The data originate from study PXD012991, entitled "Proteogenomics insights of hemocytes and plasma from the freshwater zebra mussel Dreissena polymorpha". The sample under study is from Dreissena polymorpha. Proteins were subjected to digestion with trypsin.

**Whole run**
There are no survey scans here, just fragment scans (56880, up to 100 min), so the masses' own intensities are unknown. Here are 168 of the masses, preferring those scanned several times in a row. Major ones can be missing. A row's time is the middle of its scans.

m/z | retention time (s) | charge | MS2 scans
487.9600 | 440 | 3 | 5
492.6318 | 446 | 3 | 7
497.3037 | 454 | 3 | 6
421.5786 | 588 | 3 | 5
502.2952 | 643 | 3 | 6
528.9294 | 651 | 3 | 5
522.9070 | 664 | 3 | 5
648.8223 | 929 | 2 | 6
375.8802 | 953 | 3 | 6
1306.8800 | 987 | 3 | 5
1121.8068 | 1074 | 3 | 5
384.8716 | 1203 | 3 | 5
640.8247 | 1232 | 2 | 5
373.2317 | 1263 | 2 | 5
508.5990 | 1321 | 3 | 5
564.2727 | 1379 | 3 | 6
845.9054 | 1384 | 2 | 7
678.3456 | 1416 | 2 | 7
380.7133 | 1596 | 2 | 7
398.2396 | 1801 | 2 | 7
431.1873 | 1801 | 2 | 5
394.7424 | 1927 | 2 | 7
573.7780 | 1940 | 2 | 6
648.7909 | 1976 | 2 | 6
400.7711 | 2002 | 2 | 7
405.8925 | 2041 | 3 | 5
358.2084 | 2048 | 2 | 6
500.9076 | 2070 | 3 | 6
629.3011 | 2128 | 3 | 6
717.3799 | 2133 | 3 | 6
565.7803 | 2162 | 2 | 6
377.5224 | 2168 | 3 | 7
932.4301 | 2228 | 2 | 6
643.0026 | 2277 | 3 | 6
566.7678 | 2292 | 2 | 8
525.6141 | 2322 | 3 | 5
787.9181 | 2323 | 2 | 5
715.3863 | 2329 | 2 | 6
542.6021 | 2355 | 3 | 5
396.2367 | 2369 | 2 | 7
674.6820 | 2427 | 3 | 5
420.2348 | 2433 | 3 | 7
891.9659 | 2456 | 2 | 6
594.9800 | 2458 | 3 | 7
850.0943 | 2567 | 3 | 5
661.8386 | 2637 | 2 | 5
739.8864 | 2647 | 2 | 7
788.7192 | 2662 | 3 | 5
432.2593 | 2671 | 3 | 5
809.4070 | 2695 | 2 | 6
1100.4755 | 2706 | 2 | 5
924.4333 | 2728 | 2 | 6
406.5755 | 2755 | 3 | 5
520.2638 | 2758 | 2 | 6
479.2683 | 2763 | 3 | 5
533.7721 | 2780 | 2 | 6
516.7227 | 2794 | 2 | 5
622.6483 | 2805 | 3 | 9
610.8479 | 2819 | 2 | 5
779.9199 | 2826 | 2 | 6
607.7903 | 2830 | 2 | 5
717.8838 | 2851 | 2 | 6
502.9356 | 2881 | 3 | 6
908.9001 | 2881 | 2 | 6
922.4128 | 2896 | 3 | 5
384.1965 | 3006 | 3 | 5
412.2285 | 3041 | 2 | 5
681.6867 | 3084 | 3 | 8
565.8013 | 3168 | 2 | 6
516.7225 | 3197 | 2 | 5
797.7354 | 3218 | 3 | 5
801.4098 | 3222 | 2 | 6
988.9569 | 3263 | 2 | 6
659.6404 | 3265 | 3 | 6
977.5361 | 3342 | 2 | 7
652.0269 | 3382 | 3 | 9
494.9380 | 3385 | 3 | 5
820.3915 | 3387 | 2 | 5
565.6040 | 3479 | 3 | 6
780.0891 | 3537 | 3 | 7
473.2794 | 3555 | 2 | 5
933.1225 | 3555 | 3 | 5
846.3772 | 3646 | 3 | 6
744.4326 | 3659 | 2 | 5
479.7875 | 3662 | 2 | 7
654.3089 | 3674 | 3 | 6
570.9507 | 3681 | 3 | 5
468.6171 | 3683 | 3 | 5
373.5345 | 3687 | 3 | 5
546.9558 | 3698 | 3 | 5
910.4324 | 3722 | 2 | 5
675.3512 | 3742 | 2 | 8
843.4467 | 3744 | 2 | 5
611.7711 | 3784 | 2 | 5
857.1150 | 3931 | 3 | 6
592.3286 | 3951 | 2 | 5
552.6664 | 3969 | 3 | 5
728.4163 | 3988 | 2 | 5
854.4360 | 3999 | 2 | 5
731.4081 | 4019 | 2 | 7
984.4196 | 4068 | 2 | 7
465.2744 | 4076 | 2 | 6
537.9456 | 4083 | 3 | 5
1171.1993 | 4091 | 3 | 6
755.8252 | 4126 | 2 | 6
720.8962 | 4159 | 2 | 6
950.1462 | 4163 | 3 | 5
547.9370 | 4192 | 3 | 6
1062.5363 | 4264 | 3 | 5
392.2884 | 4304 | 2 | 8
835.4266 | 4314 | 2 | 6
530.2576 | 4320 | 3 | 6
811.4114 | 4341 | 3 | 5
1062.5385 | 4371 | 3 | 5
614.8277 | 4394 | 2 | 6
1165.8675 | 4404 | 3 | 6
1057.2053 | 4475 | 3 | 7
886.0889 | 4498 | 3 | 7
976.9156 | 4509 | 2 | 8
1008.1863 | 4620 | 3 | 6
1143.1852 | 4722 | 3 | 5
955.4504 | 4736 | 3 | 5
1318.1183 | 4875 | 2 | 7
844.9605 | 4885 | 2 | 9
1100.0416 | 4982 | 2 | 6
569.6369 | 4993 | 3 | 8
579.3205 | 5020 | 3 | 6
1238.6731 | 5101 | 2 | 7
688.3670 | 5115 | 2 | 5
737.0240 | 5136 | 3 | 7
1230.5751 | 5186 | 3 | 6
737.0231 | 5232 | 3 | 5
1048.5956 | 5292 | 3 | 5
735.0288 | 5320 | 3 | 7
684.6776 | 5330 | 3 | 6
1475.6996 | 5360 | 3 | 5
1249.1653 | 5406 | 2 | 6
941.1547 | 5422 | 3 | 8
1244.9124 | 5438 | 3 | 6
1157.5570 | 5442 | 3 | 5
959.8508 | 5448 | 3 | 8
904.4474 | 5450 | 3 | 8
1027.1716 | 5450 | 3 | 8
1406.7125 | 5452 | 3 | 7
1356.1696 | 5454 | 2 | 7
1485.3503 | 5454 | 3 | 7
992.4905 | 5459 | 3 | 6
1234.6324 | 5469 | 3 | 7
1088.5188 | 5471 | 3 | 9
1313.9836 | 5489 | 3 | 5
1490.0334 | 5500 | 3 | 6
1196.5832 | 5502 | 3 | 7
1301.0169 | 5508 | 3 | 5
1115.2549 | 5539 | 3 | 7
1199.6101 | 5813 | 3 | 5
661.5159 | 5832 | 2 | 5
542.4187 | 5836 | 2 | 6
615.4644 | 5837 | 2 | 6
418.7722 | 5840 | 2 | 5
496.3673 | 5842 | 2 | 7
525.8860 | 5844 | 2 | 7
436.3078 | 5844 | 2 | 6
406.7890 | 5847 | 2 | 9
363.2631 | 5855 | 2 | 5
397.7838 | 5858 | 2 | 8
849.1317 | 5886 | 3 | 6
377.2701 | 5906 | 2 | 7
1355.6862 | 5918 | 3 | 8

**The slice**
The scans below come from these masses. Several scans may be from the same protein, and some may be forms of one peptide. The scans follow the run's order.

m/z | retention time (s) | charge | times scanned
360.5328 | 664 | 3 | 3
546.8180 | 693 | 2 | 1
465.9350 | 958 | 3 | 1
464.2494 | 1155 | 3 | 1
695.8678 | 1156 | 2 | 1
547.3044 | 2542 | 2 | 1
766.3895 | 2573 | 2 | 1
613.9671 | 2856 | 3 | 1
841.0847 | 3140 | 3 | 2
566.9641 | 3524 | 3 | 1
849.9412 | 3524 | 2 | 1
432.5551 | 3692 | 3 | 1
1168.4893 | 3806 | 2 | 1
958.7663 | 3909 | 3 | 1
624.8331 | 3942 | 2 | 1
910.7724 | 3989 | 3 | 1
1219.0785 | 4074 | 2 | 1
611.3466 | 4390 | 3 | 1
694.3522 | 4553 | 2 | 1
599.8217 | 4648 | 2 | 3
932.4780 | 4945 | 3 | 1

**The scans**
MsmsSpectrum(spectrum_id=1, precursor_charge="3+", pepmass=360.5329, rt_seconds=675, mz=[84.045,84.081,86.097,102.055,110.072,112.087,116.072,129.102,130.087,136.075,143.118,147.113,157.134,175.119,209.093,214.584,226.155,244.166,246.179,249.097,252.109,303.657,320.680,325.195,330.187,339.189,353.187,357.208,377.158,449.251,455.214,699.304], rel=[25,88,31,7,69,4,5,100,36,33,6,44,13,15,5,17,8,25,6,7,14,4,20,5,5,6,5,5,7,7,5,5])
Fragment assignments: none made
Possible sequences: no confident match

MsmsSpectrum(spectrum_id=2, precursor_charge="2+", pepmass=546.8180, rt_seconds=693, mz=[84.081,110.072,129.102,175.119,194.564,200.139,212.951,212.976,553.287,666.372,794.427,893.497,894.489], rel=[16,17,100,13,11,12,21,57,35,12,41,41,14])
Fragment assignments: imm(K-NH3) = 84.081; imm(H) = 110.072; y1 = 175.119; b2 = 200.139; y5 = 553.287; y6 = 666.372; y7 = 794.427; y8 = 893.497
Possible sequences:
#1 AKVQLHSGPR - 0.99
From: Uncharacterized protein (DPMN_094886, A0A9D4L5H9)

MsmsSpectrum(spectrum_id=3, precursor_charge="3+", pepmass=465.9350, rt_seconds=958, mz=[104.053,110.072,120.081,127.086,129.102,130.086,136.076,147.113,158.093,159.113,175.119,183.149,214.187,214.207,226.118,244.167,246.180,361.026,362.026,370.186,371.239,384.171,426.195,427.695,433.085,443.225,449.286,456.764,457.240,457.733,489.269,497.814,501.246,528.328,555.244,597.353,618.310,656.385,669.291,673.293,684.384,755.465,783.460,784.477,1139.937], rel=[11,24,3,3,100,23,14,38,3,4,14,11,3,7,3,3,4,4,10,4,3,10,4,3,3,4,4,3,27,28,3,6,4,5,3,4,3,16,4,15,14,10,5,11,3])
Fragment assignments: imm(M) = 104.053; y1-H2O = 129.102; y1-NH3 = 130.086; y1 = 147.113; y2 = 244.167; b4-H2O = 384.171; y7 2+ = 449.286; y8 2+ = 497.814; y4 = 528.328; y5 = 656.385; y6 = 784.477
Possible sequences:
#1 QAAMPIKQQRPK - 0.99
From: Ribosomal protein S6 kinase (DPMN_015998, A0A9D4N8U9)

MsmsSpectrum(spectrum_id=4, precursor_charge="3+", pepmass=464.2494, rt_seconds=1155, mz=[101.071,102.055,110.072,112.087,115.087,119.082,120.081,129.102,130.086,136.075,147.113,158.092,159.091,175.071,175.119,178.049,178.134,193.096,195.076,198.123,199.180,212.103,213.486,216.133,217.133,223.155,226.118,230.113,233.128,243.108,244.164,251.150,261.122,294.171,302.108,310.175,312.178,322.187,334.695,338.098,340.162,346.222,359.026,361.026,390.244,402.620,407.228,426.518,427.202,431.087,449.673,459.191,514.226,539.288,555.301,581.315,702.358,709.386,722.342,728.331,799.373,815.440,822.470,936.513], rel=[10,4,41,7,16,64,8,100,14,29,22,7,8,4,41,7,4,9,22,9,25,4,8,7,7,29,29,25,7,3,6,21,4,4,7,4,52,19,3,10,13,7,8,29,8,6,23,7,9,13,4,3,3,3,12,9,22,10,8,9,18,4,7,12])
Fragment assignments: imm(Q) = 101.071; y1-H2O = 129.102; y1-NH3 = 130.086; imm(Y) = 136.075; y1 = 147.113; b2-H2O = 212.103; b2 = 230.113; y2 = 310.175; y3 = 407.228; y10 2+ = 581.315; y6 = 709.386; y7 = 822.470; y8 = 936.513
Possible sequences:
#1 TQPQNLSSKPYK - 0.99
From: Ribosomal protein S6 kinase (DPMN_015998, A0A9D4N8U9)

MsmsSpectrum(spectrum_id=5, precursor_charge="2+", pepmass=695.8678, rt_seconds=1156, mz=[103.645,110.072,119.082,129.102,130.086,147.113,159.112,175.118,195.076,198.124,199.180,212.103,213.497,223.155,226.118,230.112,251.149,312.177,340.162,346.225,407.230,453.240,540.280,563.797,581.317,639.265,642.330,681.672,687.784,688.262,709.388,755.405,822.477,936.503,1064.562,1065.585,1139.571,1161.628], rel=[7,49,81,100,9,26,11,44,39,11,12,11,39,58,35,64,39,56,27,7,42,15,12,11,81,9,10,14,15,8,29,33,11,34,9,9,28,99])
The same neutral mass as scan 4, in a different charge state and at about the same time. The peaks in common include that scan's b2, y1, y3, y6, y7, y8 and y10 2+.
Fragment assignments: y1-H2O = 129.102; y1-NH3 = 130.086; y1 = 147.113; b2-H2O = 212.103; b2 = 230.112; internal-PQN = 340.162; y3 = 407.230; internal-PQNLS = 540.280; y10 2+ = 581.317; y6 = 709.388; y7 = 822.477; y8 = 936.503; y9 = 1064.562; y10 = 1161.628
Possible sequences:
#1 TQPQNLSSKPYK - 0.99
From: Ribosomal protein S6 kinase (DPMN_015998, A0A9D4N8U9)

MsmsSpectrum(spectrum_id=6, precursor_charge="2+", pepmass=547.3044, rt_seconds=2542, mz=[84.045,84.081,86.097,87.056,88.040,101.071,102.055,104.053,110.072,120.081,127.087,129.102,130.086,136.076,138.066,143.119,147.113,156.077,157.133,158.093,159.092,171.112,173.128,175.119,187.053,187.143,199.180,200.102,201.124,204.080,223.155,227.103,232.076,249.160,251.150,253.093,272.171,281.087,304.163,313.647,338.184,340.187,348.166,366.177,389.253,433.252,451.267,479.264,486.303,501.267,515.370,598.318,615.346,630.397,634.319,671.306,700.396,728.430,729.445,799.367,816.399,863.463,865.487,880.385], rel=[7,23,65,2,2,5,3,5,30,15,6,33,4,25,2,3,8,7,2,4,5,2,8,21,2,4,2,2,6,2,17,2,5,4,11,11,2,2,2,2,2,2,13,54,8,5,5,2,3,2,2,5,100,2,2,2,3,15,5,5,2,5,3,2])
Fragment assignments: imm(E-H2O) = 84.045; imm(L/I) = 86.097; imm(D) = 88.040; imm(E) = 102.055; imm(H) = 110.072; y1-NH3 = 158.093; y1 = 175.119; a2 = 201.124; internal-HI-CO = 223.155; internal-PE = 227.103; internal-HI = 251.150; internal-DH = 253.093; a3 = 338.184; internal-IPE = 340.187; b3-H2O = 348.166; b3 = 366.177; y3 = 389.253; y7 2+ = 433.252; a4 = 451.267; b4 = 479.264; y4-NH3 = 501.267; y5-NH3 = 598.318; y5 = 615.346; y6 = 728.430; y7 = 865.487
Possible sequences:
#1 LDHIPELTR - 0.99
From: Uncharacterized protein (DPMN_094886, A0A9D4L5H9)

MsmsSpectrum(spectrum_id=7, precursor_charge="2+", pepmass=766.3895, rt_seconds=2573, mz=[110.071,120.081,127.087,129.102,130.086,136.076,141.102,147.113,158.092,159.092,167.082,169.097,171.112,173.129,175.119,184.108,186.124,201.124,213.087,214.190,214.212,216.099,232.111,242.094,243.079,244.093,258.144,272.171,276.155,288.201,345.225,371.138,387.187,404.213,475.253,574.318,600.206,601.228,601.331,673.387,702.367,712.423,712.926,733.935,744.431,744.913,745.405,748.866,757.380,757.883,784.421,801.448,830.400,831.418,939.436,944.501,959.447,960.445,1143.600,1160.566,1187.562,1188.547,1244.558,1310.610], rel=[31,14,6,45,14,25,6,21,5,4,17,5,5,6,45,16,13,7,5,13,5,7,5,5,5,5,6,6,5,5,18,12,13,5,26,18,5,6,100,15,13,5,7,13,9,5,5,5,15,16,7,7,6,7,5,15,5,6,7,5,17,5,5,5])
Fragment assignments: y1-NH3 = 158.092; y1 = 175.119; b2 = 216.099; y2 = 288.201; y3 = 345.225; y10 2+ = 601.331; y6 = 702.367; precursor-H2O 2+ = 757.380; precursor-NH3 2+ = 757.883; b7 = 830.400; y7 = 831.418; y8 = 944.501; b8 = 959.447; b10 = 1187.562; b11 = 1244.558
Possible sequences:
#1 SQDTRLEEVEGLR - 0.99
From: Rho GTPase activating protein (DPMN_032732, A0A9D4RJ70)

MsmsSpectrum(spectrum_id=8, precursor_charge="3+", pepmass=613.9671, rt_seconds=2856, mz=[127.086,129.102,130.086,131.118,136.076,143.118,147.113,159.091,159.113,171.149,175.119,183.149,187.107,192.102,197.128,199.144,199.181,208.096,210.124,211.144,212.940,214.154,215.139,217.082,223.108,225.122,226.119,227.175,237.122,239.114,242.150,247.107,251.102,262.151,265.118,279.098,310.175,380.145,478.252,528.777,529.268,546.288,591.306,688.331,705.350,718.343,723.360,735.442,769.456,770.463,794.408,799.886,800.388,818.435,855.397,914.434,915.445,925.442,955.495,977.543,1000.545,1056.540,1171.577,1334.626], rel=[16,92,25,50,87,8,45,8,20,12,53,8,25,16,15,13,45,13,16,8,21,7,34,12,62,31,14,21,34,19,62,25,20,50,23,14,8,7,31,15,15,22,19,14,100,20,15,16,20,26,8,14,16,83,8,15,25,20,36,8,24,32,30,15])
Fragment assignments: imm(Y) = 136.076; y1 = 175.119; a2 = 214.154; internal-DT = 217.082; b2-NH3 = 225.122; internal-YT-CO = 237.122; internal-TH = 239.114; b2 = 242.150; internal-YT-H2O = 247.107; internal-YD-CO = 251.102; y2 = 262.151; internal-YT = 265.118; internal-YD = 279.098; internal-TYD = 380.145; y8 2+ = 478.252; y9 2+ = 528.777; y5 = 591.306; y6-NH3 = 688.331; y6 = 705.350; y12 2+ = 718.343; y13 2+ = 799.886; y13 2+ isotope = 800.388; y7 = 818.435; y14-NH3 2+ = 855.397; y8 = 955.495; y9 = 1056.540; y10 = 1171.577; y11 = 1334.626
Possible sequences:
#1 IQYTYDTHINSLESR - 0.99
From: Rho GTPase activating protein (DPMN_032732, A0A9D4RJ70)

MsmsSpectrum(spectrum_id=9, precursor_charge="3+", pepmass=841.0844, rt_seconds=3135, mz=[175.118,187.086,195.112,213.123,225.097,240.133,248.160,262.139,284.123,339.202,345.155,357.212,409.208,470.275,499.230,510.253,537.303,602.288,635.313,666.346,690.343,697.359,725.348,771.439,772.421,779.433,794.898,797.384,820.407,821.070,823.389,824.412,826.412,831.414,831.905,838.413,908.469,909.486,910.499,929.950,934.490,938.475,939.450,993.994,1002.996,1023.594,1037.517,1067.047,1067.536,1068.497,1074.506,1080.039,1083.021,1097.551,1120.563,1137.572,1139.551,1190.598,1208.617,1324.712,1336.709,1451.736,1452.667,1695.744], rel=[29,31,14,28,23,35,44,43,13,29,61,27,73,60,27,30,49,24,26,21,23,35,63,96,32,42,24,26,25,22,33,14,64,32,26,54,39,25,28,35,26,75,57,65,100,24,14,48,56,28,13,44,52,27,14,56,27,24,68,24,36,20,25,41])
Fragment assignments: y2 = 248.160; b3-H2O = 339.202; b3 = 357.212; internal-PPFK = 470.275; y4 = 510.253; y6 = 725.348; y7 = 824.412; y8 = 939.450; y9 = 1068.497; y19-NH3 2+ = 1074.506; b19 2+ = 1080.039; y19 2+ = 1083.021; b20 2+ = 1137.572; y15 = 1695.744
Possible sequences:
#1 KVEPPFKPSLTNDEDVSQFDTK - 0.90
From: Ribosomal protein S6 kinase (DPMN_015998, A0A9D4N8U9)

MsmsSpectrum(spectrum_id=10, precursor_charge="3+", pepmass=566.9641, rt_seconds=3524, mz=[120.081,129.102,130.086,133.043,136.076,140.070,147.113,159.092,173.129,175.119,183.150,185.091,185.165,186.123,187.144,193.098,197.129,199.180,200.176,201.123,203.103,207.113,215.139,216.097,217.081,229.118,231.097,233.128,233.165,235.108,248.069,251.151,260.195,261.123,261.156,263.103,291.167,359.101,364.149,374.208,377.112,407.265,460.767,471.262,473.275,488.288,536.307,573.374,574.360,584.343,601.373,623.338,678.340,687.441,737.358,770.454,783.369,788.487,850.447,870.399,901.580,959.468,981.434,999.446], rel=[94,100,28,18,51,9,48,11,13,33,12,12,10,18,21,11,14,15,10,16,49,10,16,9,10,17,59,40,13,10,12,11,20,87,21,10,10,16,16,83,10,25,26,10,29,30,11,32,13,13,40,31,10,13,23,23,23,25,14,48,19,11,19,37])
Fragment assignments: imm(F) = 120.081; y1-H2O = 129.102; y1-NH3 = 130.086; imm(C(cam)) = 133.043; imm(Y) = 136.076; y1 = 147.113; a2 = 200.176; y2 = 260.195; internal-ESC(cam)-H2O = 359.101; internal-SEF = 364.149; internal-PYI = 374.208; internal-ESC(cam) = 377.112; y3 = 407.265; b4-NH3 = 471.262; internal-VPYI = 473.275; b4 = 488.288; y4 = 536.307; a5 = 573.374; b5-NH3 = 584.343; b5 = 601.373; y5 = 623.338; y6 = 783.369; y7 = 870.399; y8-H2O = 981.434; y8 = 999.446
Possible sequences:
#1 KVPYIVESC(cam)SEFLK - 0.99
From: Rho GTPase activating protein (DPMN_032732, A0A9D4RJ70)

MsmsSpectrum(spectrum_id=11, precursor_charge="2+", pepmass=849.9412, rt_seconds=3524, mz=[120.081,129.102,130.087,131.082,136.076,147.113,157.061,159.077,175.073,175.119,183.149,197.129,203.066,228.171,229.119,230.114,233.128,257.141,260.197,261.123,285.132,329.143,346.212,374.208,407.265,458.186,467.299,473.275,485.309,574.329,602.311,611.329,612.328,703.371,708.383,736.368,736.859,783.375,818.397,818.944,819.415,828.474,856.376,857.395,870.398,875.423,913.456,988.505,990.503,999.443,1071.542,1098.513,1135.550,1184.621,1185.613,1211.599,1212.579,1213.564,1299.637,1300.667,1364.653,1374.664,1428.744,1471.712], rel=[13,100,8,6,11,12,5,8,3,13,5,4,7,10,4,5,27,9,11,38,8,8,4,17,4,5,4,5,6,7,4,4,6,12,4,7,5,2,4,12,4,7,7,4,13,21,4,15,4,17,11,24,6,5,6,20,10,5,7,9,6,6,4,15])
The same neutral mass as scan 10, in a different charge state and at about the same time. Recurring here: scan 10's y1, y2, y3, y6, y7 and y8.
Fragment assignments: imm(F) = 120.081; y1-H2O = 129.102; y1-NH3 = 130.087; imm(Y) = 136.076; y1 = 147.113; b2 = 228.171; y2 = 260.197; internal-PYI = 374.208; y3 = 407.265; internal-VPYI = 473.275; y12 2+ = 736.368; y6 = 783.375; y7 = 870.398; y8 = 999.443; y9 = 1098.513; y10 = 1211.599; y11 = 1374.664; y12 = 1471.712
Possible sequences:
#1 KVPYIVESC(cam)SEFLK - 0.99
From: Rho GTPase activating protein (DPMN_032732, A0A9D4RJ70)

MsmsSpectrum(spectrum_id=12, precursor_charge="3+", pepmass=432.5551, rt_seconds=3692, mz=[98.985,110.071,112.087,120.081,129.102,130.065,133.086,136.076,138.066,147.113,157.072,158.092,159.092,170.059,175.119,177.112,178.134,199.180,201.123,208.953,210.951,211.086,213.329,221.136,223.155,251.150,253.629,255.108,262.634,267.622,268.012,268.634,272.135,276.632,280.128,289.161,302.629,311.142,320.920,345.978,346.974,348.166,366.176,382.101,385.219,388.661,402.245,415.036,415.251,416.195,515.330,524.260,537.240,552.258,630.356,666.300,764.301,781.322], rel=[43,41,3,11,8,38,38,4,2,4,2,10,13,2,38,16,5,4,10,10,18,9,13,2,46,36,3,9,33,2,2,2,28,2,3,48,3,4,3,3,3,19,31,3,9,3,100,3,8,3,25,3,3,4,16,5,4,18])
Fragment assignments: imm(H) = 110.071; imm(R-NH3) = 112.087; y1-NH3 = 158.092; imm(W) = 159.092; y1 = 175.119; a2 = 223.155; b2 = 251.150; y2-NH3 = 272.135; b4 2+ = 276.632; y2 = 289.161; b3-H2O = 348.166; b3 = 366.176; y3-NH3 = 385.219; y3 = 402.245; y4 = 515.330; a4 = 524.260; b4 = 552.258; y5 = 630.356; b5 = 666.300; b6-NH3 = 764.301; b6 = 781.322
Possible sequences:
#1 HIDWNDLINR - 0.99
From: Ribosomal protein S6 kinase (DPMN_015998, A0A9D4N8U9)

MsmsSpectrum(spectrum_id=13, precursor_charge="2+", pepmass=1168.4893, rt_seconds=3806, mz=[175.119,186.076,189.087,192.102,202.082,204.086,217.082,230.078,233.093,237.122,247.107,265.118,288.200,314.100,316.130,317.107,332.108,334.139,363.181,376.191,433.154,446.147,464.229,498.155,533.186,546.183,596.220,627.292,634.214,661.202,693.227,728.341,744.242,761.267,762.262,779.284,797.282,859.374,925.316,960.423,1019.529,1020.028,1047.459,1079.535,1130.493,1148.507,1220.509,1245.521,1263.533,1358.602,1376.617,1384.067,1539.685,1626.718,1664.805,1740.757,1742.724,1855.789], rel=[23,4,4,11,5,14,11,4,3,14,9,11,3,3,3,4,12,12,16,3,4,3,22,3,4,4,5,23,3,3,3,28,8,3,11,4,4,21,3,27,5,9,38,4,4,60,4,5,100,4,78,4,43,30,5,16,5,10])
Fragment assignments: y1 = 175.119; internal-TS = 189.087; internal-NS = 202.082; internal-SE = 217.082; internal-DN = 230.078; internal-TM = 233.093; a2 = 237.122; b2-H2O = 247.107; b2 = 265.118; internal-SED-H2O = 314.100; internal-DNS = 317.107; internal-SED = 332.108; b3-H2O = 334.139; y3 = 363.181; internal-TSED = 433.154; y4 = 464.229; b5 = 596.220; y5 = 627.292; y6 = 728.341; b7-H2O = 779.284; y7 = 859.374; y8 = 960.423; y9 = 1047.459; y10-H2O = 1130.493; y10 = 1148.507; y11-H2O = 1245.521; y11 = 1263.533; y12-H2O = 1358.602; y12 = 1376.617; y13 = 1539.685; y14 = 1626.718; y15 = 1740.757; y16 = 1855.789
Possible sequences:
#1 YTSEDNSYIDTSTMTYTGMR - 0.99
From: Uncharacterized protein (DPMN_094886, A0A9D4L5H9)

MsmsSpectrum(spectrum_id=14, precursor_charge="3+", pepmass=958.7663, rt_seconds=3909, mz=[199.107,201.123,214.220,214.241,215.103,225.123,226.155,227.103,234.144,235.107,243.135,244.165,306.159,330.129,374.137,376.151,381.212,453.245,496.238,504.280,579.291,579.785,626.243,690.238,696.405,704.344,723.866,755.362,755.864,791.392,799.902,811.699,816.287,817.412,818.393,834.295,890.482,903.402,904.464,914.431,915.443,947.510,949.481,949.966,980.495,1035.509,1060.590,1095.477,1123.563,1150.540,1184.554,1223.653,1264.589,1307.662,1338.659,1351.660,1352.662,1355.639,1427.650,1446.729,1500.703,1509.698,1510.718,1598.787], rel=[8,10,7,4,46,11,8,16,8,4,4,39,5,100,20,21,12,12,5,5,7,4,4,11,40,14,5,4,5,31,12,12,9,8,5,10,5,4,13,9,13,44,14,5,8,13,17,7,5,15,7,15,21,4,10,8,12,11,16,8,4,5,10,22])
Fragment assignments: internal-PE-CO = 199.107; b2 = 215.103; y2-H2O = 226.155; internal-PE = 227.103; y2 = 244.165; b3 = 330.129; internal-PEM(ox) = 374.137; internal-PYD = 376.151; internal-PNLQ = 453.245; internal-PEM(ox)SND = 690.238; y6 = 696.405; y14-NH3 2+ = 791.392; y14 2+ = 799.902; y8 = 890.482; y9 = 947.510; y10 = 1060.590; y11 = 1223.653; y14 = 1598.787
Possible sequences:
#1 DVDLPEM(ox)SNDGSPYDYIGGHPNLQPK - 0.90
From: Uncharacterized protein (DPMN_094886, A0A9D4L5H9)

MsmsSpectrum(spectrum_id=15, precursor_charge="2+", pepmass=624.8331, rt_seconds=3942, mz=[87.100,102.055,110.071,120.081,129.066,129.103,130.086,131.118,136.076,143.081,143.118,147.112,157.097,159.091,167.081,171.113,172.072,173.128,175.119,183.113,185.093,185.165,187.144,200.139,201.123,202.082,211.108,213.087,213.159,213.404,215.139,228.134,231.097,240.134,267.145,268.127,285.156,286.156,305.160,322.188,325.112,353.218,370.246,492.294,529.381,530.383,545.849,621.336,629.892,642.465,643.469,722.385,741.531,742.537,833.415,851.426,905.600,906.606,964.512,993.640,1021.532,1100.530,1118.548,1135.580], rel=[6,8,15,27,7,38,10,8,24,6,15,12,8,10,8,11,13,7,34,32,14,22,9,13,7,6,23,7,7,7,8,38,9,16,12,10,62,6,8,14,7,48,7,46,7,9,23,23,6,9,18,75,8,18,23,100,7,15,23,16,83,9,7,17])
Fragment assignments: imm(E) = 102.055; imm(F) = 120.081; internal-GL-CO = 143.118; internal-GL = 171.113; internal-NG = 172.072; y1 = 175.119; a2 = 200.139; b2-NH3 = 211.108; internal-ET-H2O = 213.087; b2 = 228.134; internal-ET = 231.097; b3-H2O = 267.145; b3-NH3 = 268.127; b3 = 285.156; y2-NH3 = 305.160; y2 = 322.188; y4 = 492.294; y5 = 621.336; y6 = 722.385; y7-H2O = 833.415; y7 = 851.426; y8 = 964.512; y9 = 1021.532; y10-NH3 = 1118.548; y10 = 1135.580
Possible sequences:
#1 LNGLETEGLFR - 0.99
From: Rho GTPase activating protein (DPMN_032732, A0A9D4RJ70)

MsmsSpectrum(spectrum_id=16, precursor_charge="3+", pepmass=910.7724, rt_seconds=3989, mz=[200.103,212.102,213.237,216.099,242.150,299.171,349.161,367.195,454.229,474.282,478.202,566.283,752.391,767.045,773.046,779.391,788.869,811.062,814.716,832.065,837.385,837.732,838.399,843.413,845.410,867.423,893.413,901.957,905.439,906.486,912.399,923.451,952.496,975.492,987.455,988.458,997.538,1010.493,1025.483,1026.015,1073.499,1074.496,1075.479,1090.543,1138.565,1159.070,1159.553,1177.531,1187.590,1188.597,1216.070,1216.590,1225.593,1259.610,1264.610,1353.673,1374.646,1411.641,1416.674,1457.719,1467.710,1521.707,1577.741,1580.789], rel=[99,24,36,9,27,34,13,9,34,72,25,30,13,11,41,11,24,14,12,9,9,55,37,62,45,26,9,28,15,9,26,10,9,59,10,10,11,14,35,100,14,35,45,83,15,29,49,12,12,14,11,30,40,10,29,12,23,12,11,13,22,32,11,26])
Fragment assignments: internal-PNH = 349.161; y3 = 474.282; internal-PNHE = 478.202; y8 2+ = 566.283; y13 2+ = 788.869; y20 3+ = 811.062; y21 3+ = 843.413; y14 2+ = 845.410; y15 2+ = 901.957; y16 2+ = 975.492; y17 2+ = 1026.015; y18 2+ = 1090.543; y19 2+ = 1159.070; y20 2+ = 1216.070; y21 2+ = 1264.610; b14-NH3 = 1467.710
Possible sequences:
#1 MAPNHETFLLSAATDEERQDWIR - 0.99
From: Rho GTPase activating protein (DPMN_032732, A0A9D4RJ70)
Probable co-eluting peptide: AQVFDALSSM(ox)ANISGYK (2+, m/z 909.44): b2 = 200.103; b3 = 299.171; y4 = 454.229; y7 = 752.391; y10 = 1073.499

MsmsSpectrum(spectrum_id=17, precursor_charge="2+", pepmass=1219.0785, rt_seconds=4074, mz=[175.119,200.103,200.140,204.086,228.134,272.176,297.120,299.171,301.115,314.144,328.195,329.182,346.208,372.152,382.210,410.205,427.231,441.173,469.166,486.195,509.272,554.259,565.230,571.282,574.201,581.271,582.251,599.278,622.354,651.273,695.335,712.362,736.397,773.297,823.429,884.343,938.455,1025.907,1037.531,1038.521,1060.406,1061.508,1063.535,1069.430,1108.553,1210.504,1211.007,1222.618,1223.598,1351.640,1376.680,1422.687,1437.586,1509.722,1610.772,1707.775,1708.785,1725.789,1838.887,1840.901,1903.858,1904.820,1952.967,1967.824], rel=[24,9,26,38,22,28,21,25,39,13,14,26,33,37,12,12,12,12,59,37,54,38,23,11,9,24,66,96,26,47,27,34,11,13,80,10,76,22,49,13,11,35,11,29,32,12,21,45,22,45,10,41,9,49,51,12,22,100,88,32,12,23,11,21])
Fragment assignments: internal-QA = 200.103; y2-H2O = 200.140; internal-NI = 228.134; internal-ANI = 299.171; b3 = 301.115; internal-QAN = 314.144; y3-H2O = 328.195; y3-NH3 = 329.182; y3 = 346.208; b4 = 372.152; internal-QANI = 427.231; b5-NH3 = 469.166; b5 = 486.195; y4 = 509.272; a6 = 571.282; b6-H2O = 581.271; b6-NH3 = 582.251; b6 = 599.278; y5 = 622.354; b7-NH3 = 695.335; b7 = 712.362; y6 = 736.397; y7 = 823.429; y8 = 938.455; y9 = 1037.531; y10 = 1108.553; y11 = 1222.618; y12 = 1351.640; y13 = 1422.687; y14 = 1509.722; y15 = 1610.772; y16-H2O = 1707.775; y16-NH3 = 1708.785; y16 = 1725.789; y17 = 1838.887
Possible sequences:
#1 GDQANIIDTSAENAVDSNLYQAK - 0.99
From: Uncharacterized protein (DPMN_094886, A0A9D4L5H9)

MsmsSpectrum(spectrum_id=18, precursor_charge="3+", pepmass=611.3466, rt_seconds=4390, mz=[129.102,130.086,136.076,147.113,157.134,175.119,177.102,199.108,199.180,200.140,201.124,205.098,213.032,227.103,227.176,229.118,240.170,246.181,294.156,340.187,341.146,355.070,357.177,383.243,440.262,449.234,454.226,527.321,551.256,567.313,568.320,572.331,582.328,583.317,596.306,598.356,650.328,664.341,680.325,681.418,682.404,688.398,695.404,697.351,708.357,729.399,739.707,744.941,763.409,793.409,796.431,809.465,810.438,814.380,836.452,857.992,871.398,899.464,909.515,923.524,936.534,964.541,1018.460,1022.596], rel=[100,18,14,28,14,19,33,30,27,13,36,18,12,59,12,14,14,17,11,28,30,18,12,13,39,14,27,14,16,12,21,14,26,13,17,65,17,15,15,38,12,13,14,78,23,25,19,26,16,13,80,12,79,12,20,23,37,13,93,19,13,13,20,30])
Fragment assignments: y1-H2O = 129.102; y1-NH3 = 130.086; y1 = 147.113; internal-PE-CO = 199.108; internal-IL-CO = 199.180; a2 = 201.124; internal-PE = 227.103; internal-IL = 227.176; b2 = 229.118; y2 = 246.181; internal-GHV = 294.156; b3-NH3 = 340.187; internal-PEN = 341.146; internal-ENI = 357.177; y3 = 383.243; y4 = 440.262; b10-H2O 2+ = 567.313; y5 = 568.320; b6-NH3 = 680.325; b6 = 697.351; b7-NH3 = 793.409; y7 = 796.431; b7 = 810.438; y8 = 909.515; b8 = 923.524; y9 = 1022.596
Possible sequences:
#1 DLKPENILLDLQGHVK - 0.99
From: Ribosomal protein S6 kinase (DPMN_015998, A0A9D4N8U9)

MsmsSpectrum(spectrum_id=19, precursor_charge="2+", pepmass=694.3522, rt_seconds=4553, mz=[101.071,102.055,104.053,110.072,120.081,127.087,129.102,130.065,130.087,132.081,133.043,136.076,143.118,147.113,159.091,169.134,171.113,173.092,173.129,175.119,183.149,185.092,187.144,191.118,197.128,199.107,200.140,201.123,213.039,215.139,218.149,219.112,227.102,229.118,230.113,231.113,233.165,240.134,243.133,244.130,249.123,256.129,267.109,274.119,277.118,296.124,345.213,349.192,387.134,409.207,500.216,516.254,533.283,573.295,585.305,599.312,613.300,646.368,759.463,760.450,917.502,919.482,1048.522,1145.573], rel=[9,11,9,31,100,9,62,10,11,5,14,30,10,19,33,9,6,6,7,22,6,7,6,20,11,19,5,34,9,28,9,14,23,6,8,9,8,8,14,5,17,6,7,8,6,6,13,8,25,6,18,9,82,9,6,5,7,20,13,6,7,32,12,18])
Fragment assignments: a1 = 102.055; imm(F) = 120.081; imm(C(cam)) = 133.043; y1 = 175.119; a2 = 215.139; b2 = 243.133; internal-PEC(cam) = 387.134; internal-LPEC(cam) = 500.216; y4-NH3 = 516.254; y4 = 533.283; y9 2+ = 573.295; internal-PEC(cam)LI = 613.300; y5 = 646.368; y7 = 919.482; y8 = 1048.522; y9 = 1145.573
Possible sequences:
#1 ELPEC(cam)LIPFNR - 0.90
From: Rho GTPase activating protein (DPMN_032732, A0A9D4RJ70)

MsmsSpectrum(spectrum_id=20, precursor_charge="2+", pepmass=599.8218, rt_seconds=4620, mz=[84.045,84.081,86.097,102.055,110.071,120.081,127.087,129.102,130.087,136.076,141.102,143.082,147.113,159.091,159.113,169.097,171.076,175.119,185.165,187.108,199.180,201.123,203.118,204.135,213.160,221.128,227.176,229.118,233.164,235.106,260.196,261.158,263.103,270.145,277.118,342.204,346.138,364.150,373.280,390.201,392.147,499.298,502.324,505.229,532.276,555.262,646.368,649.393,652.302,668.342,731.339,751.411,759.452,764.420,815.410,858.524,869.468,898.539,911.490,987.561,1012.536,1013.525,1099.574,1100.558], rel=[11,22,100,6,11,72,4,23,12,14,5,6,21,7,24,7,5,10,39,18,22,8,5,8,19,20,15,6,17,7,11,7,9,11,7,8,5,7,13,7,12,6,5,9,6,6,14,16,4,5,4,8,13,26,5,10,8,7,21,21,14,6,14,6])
Fragment assignments: imm(E-H2O) = 84.045; imm(K-NH3) = 84.081; imm(L/I) = 86.097; imm(E) = 102.055; imm(F) = 120.081; y1-H2O = 129.102; y1-NH3 = 130.087; y1 = 147.113; a2 = 159.113; b2-H2O = 169.097; b2 = 187.108; internal-LL-CO = 199.180; internal-LL = 227.176; internal-FD-CO = 235.106; y2 = 260.196; internal-FD = 263.103; b3-H2O = 270.145; internal-FE = 277.118; internal-TFD-H2O = 346.138; internal-TFD = 364.150; y3 = 373.280; internal-FEL = 390.201; internal-DFE = 392.147; y4 = 502.324; internal-DFEL = 505.229; y5 = 649.393; y6 = 764.420; y7 = 911.490; y8 = 1012.536; y9 = 1099.574
Possible sequences:
#1 VSTFDFELLK - 0.99
From: Ribosomal protein S6 kinase (DPMN_015998, A0A9D4N8U9)

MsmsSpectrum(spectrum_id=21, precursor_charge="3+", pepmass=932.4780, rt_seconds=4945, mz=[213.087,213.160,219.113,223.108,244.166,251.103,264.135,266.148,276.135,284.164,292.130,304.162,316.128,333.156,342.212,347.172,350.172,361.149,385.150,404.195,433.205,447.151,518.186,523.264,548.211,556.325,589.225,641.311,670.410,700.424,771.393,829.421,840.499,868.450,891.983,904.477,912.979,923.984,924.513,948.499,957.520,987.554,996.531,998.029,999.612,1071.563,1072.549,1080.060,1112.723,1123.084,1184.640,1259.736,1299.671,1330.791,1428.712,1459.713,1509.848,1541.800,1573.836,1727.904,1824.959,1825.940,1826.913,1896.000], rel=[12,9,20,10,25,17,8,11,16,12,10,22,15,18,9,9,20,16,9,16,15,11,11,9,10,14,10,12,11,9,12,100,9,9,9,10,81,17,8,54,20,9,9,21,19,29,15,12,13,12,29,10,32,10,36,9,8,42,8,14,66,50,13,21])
Fragment assignments: internal-VL = 213.160; b2 = 219.113; internal-SY-CO = 223.108; internal-SY = 251.103; internal-PSV-H2O = 266.148; internal-FQ = 276.135; internal-PSV = 284.164; internal-GFS = 292.130; y2 = 304.162; internal-FQG = 333.156; b3 = 347.172; internal-SYV = 350.172; b4 = 404.195; y3 = 433.205; internal-PSVLED = 641.311; y12 2+ = 771.393; y6 = 829.421; y15-NH3 2+ = 904.477; y15 2+ = 912.979; y16 2+ = 948.499; y7 = 957.520; y17 2+ = 998.029; y8 = 1071.563; y19 2+ = 1123.084; y9 = 1184.640; y10 = 1299.671; y11 = 1428.712; y12 = 1541.800; y14 = 1727.904; y15 = 1824.959; y16 = 1896.000
Possible sequences:
#1 AFQGFSYVAPSVLEDLNKPWIEER - 0.90
From: Ribosomal protein S6 kinase (DPMN_015998, A0A9D4N8U9)

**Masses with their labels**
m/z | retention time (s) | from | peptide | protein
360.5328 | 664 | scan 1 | not assigned | -
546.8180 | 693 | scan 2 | AKVQLHSGPR | Uncharacterized protein (A0A9D4L5H9)
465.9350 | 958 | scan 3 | QAAMPIKQQRPK | Ribosomal protein S6 kinase (A0A9D4N8U9)
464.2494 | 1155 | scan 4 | TQPQNLSSKPYK | Ribosomal protein S6 kinase (A0A9D4N8U9)
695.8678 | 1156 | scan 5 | TQPQNLSSKPYK | Ribosomal protein S6 kinase (A0A9D4N8U9)
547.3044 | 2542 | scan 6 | LDHIPELTR | Uncharacterized protein (A0A9D4L5H9)
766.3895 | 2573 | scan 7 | SQDTRLEEVEGLR | Rho GTPase activating protein (A0A9D4RJ70)
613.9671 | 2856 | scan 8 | IQYTYDTHINSLESR | Rho GTPase activating protein (A0A9D4RJ70)
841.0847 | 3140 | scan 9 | KVEPPFKPSLTNDEDVSQFDTK | Ribosomal protein S6 kinase (A0A9D4N8U9)
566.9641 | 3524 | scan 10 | KVPYIVESC(cam)SEFLK | Rho GTPase activating protein (A0A9D4RJ70)
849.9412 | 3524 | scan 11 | KVPYIVESC(cam)SEFLK | Rho GTPase activating protein (A0A9D4RJ70)
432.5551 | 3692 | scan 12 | HIDWNDLINR | Ribosomal protein S6 kinase (A0A9D4N8U9)
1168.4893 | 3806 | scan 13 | YTSEDNSYIDTSTMTYTGMR | Uncharacterized protein (A0A9D4L5H9)
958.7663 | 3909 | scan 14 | DVDLPEM(ox)SNDGSPYDYIGGHPNLQPK | Uncharacterized protein (A0A9D4L5H9)
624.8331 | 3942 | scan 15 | LNGLETEGLFR | Rho GTPase activating protein (A0A9D4RJ70)
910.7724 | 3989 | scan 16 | MAPNHETFLLSAATDEERQDWIR | Rho GTPase activating protein (A0A9D4RJ70)
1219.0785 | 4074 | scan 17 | GDQANIIDTSAENAVDSNLYQAK | Uncharacterized protein (A0A9D4L5H9)
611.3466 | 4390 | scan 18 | DLKPENILLDLQGHVK | Ribosomal protein S6 kinase (A0A9D4N8U9)
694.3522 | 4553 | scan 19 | ELPEC(cam)LIPFNR | Rho GTPase activating protein (A0A9D4RJ70)
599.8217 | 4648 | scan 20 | VSTFDFELLK | Ribosomal protein S6 kinase (A0A9D4N8U9)
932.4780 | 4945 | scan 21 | AFQGFSYVAPSVLEDLNKPWIEER | Ribosomal protein S6 kinase (A0A9D4N8U9)

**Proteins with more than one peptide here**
- Scans 2, 6, 13, 14 and 17: 5 peptides of Uncharacterized protein (DPMN_094886, A0A9D4L5H9). These scans cover residues 302-321, 504-513 and 521-578 of its 616 residues.
- Scans 3, 4, 5, 9, 12, 18, 20 and 21: 7 peptides of Ribosomal protein S6 kinase (DPMN_015998, A0A9D4N8U9). These scans cover residues 62-71, 194-209, 330-361, 500-523 and 576-599 of its 602 residues.
- Scans 7, 8, 10, 11, 15, 16 and 19: 6 peptides of Rho GTPase activating protein (DPMN_032732, A0A9D4RJ70). These scans cover residues 155-177, 210-234, 277-287, 303-315 and 618-632 of its 681 residues.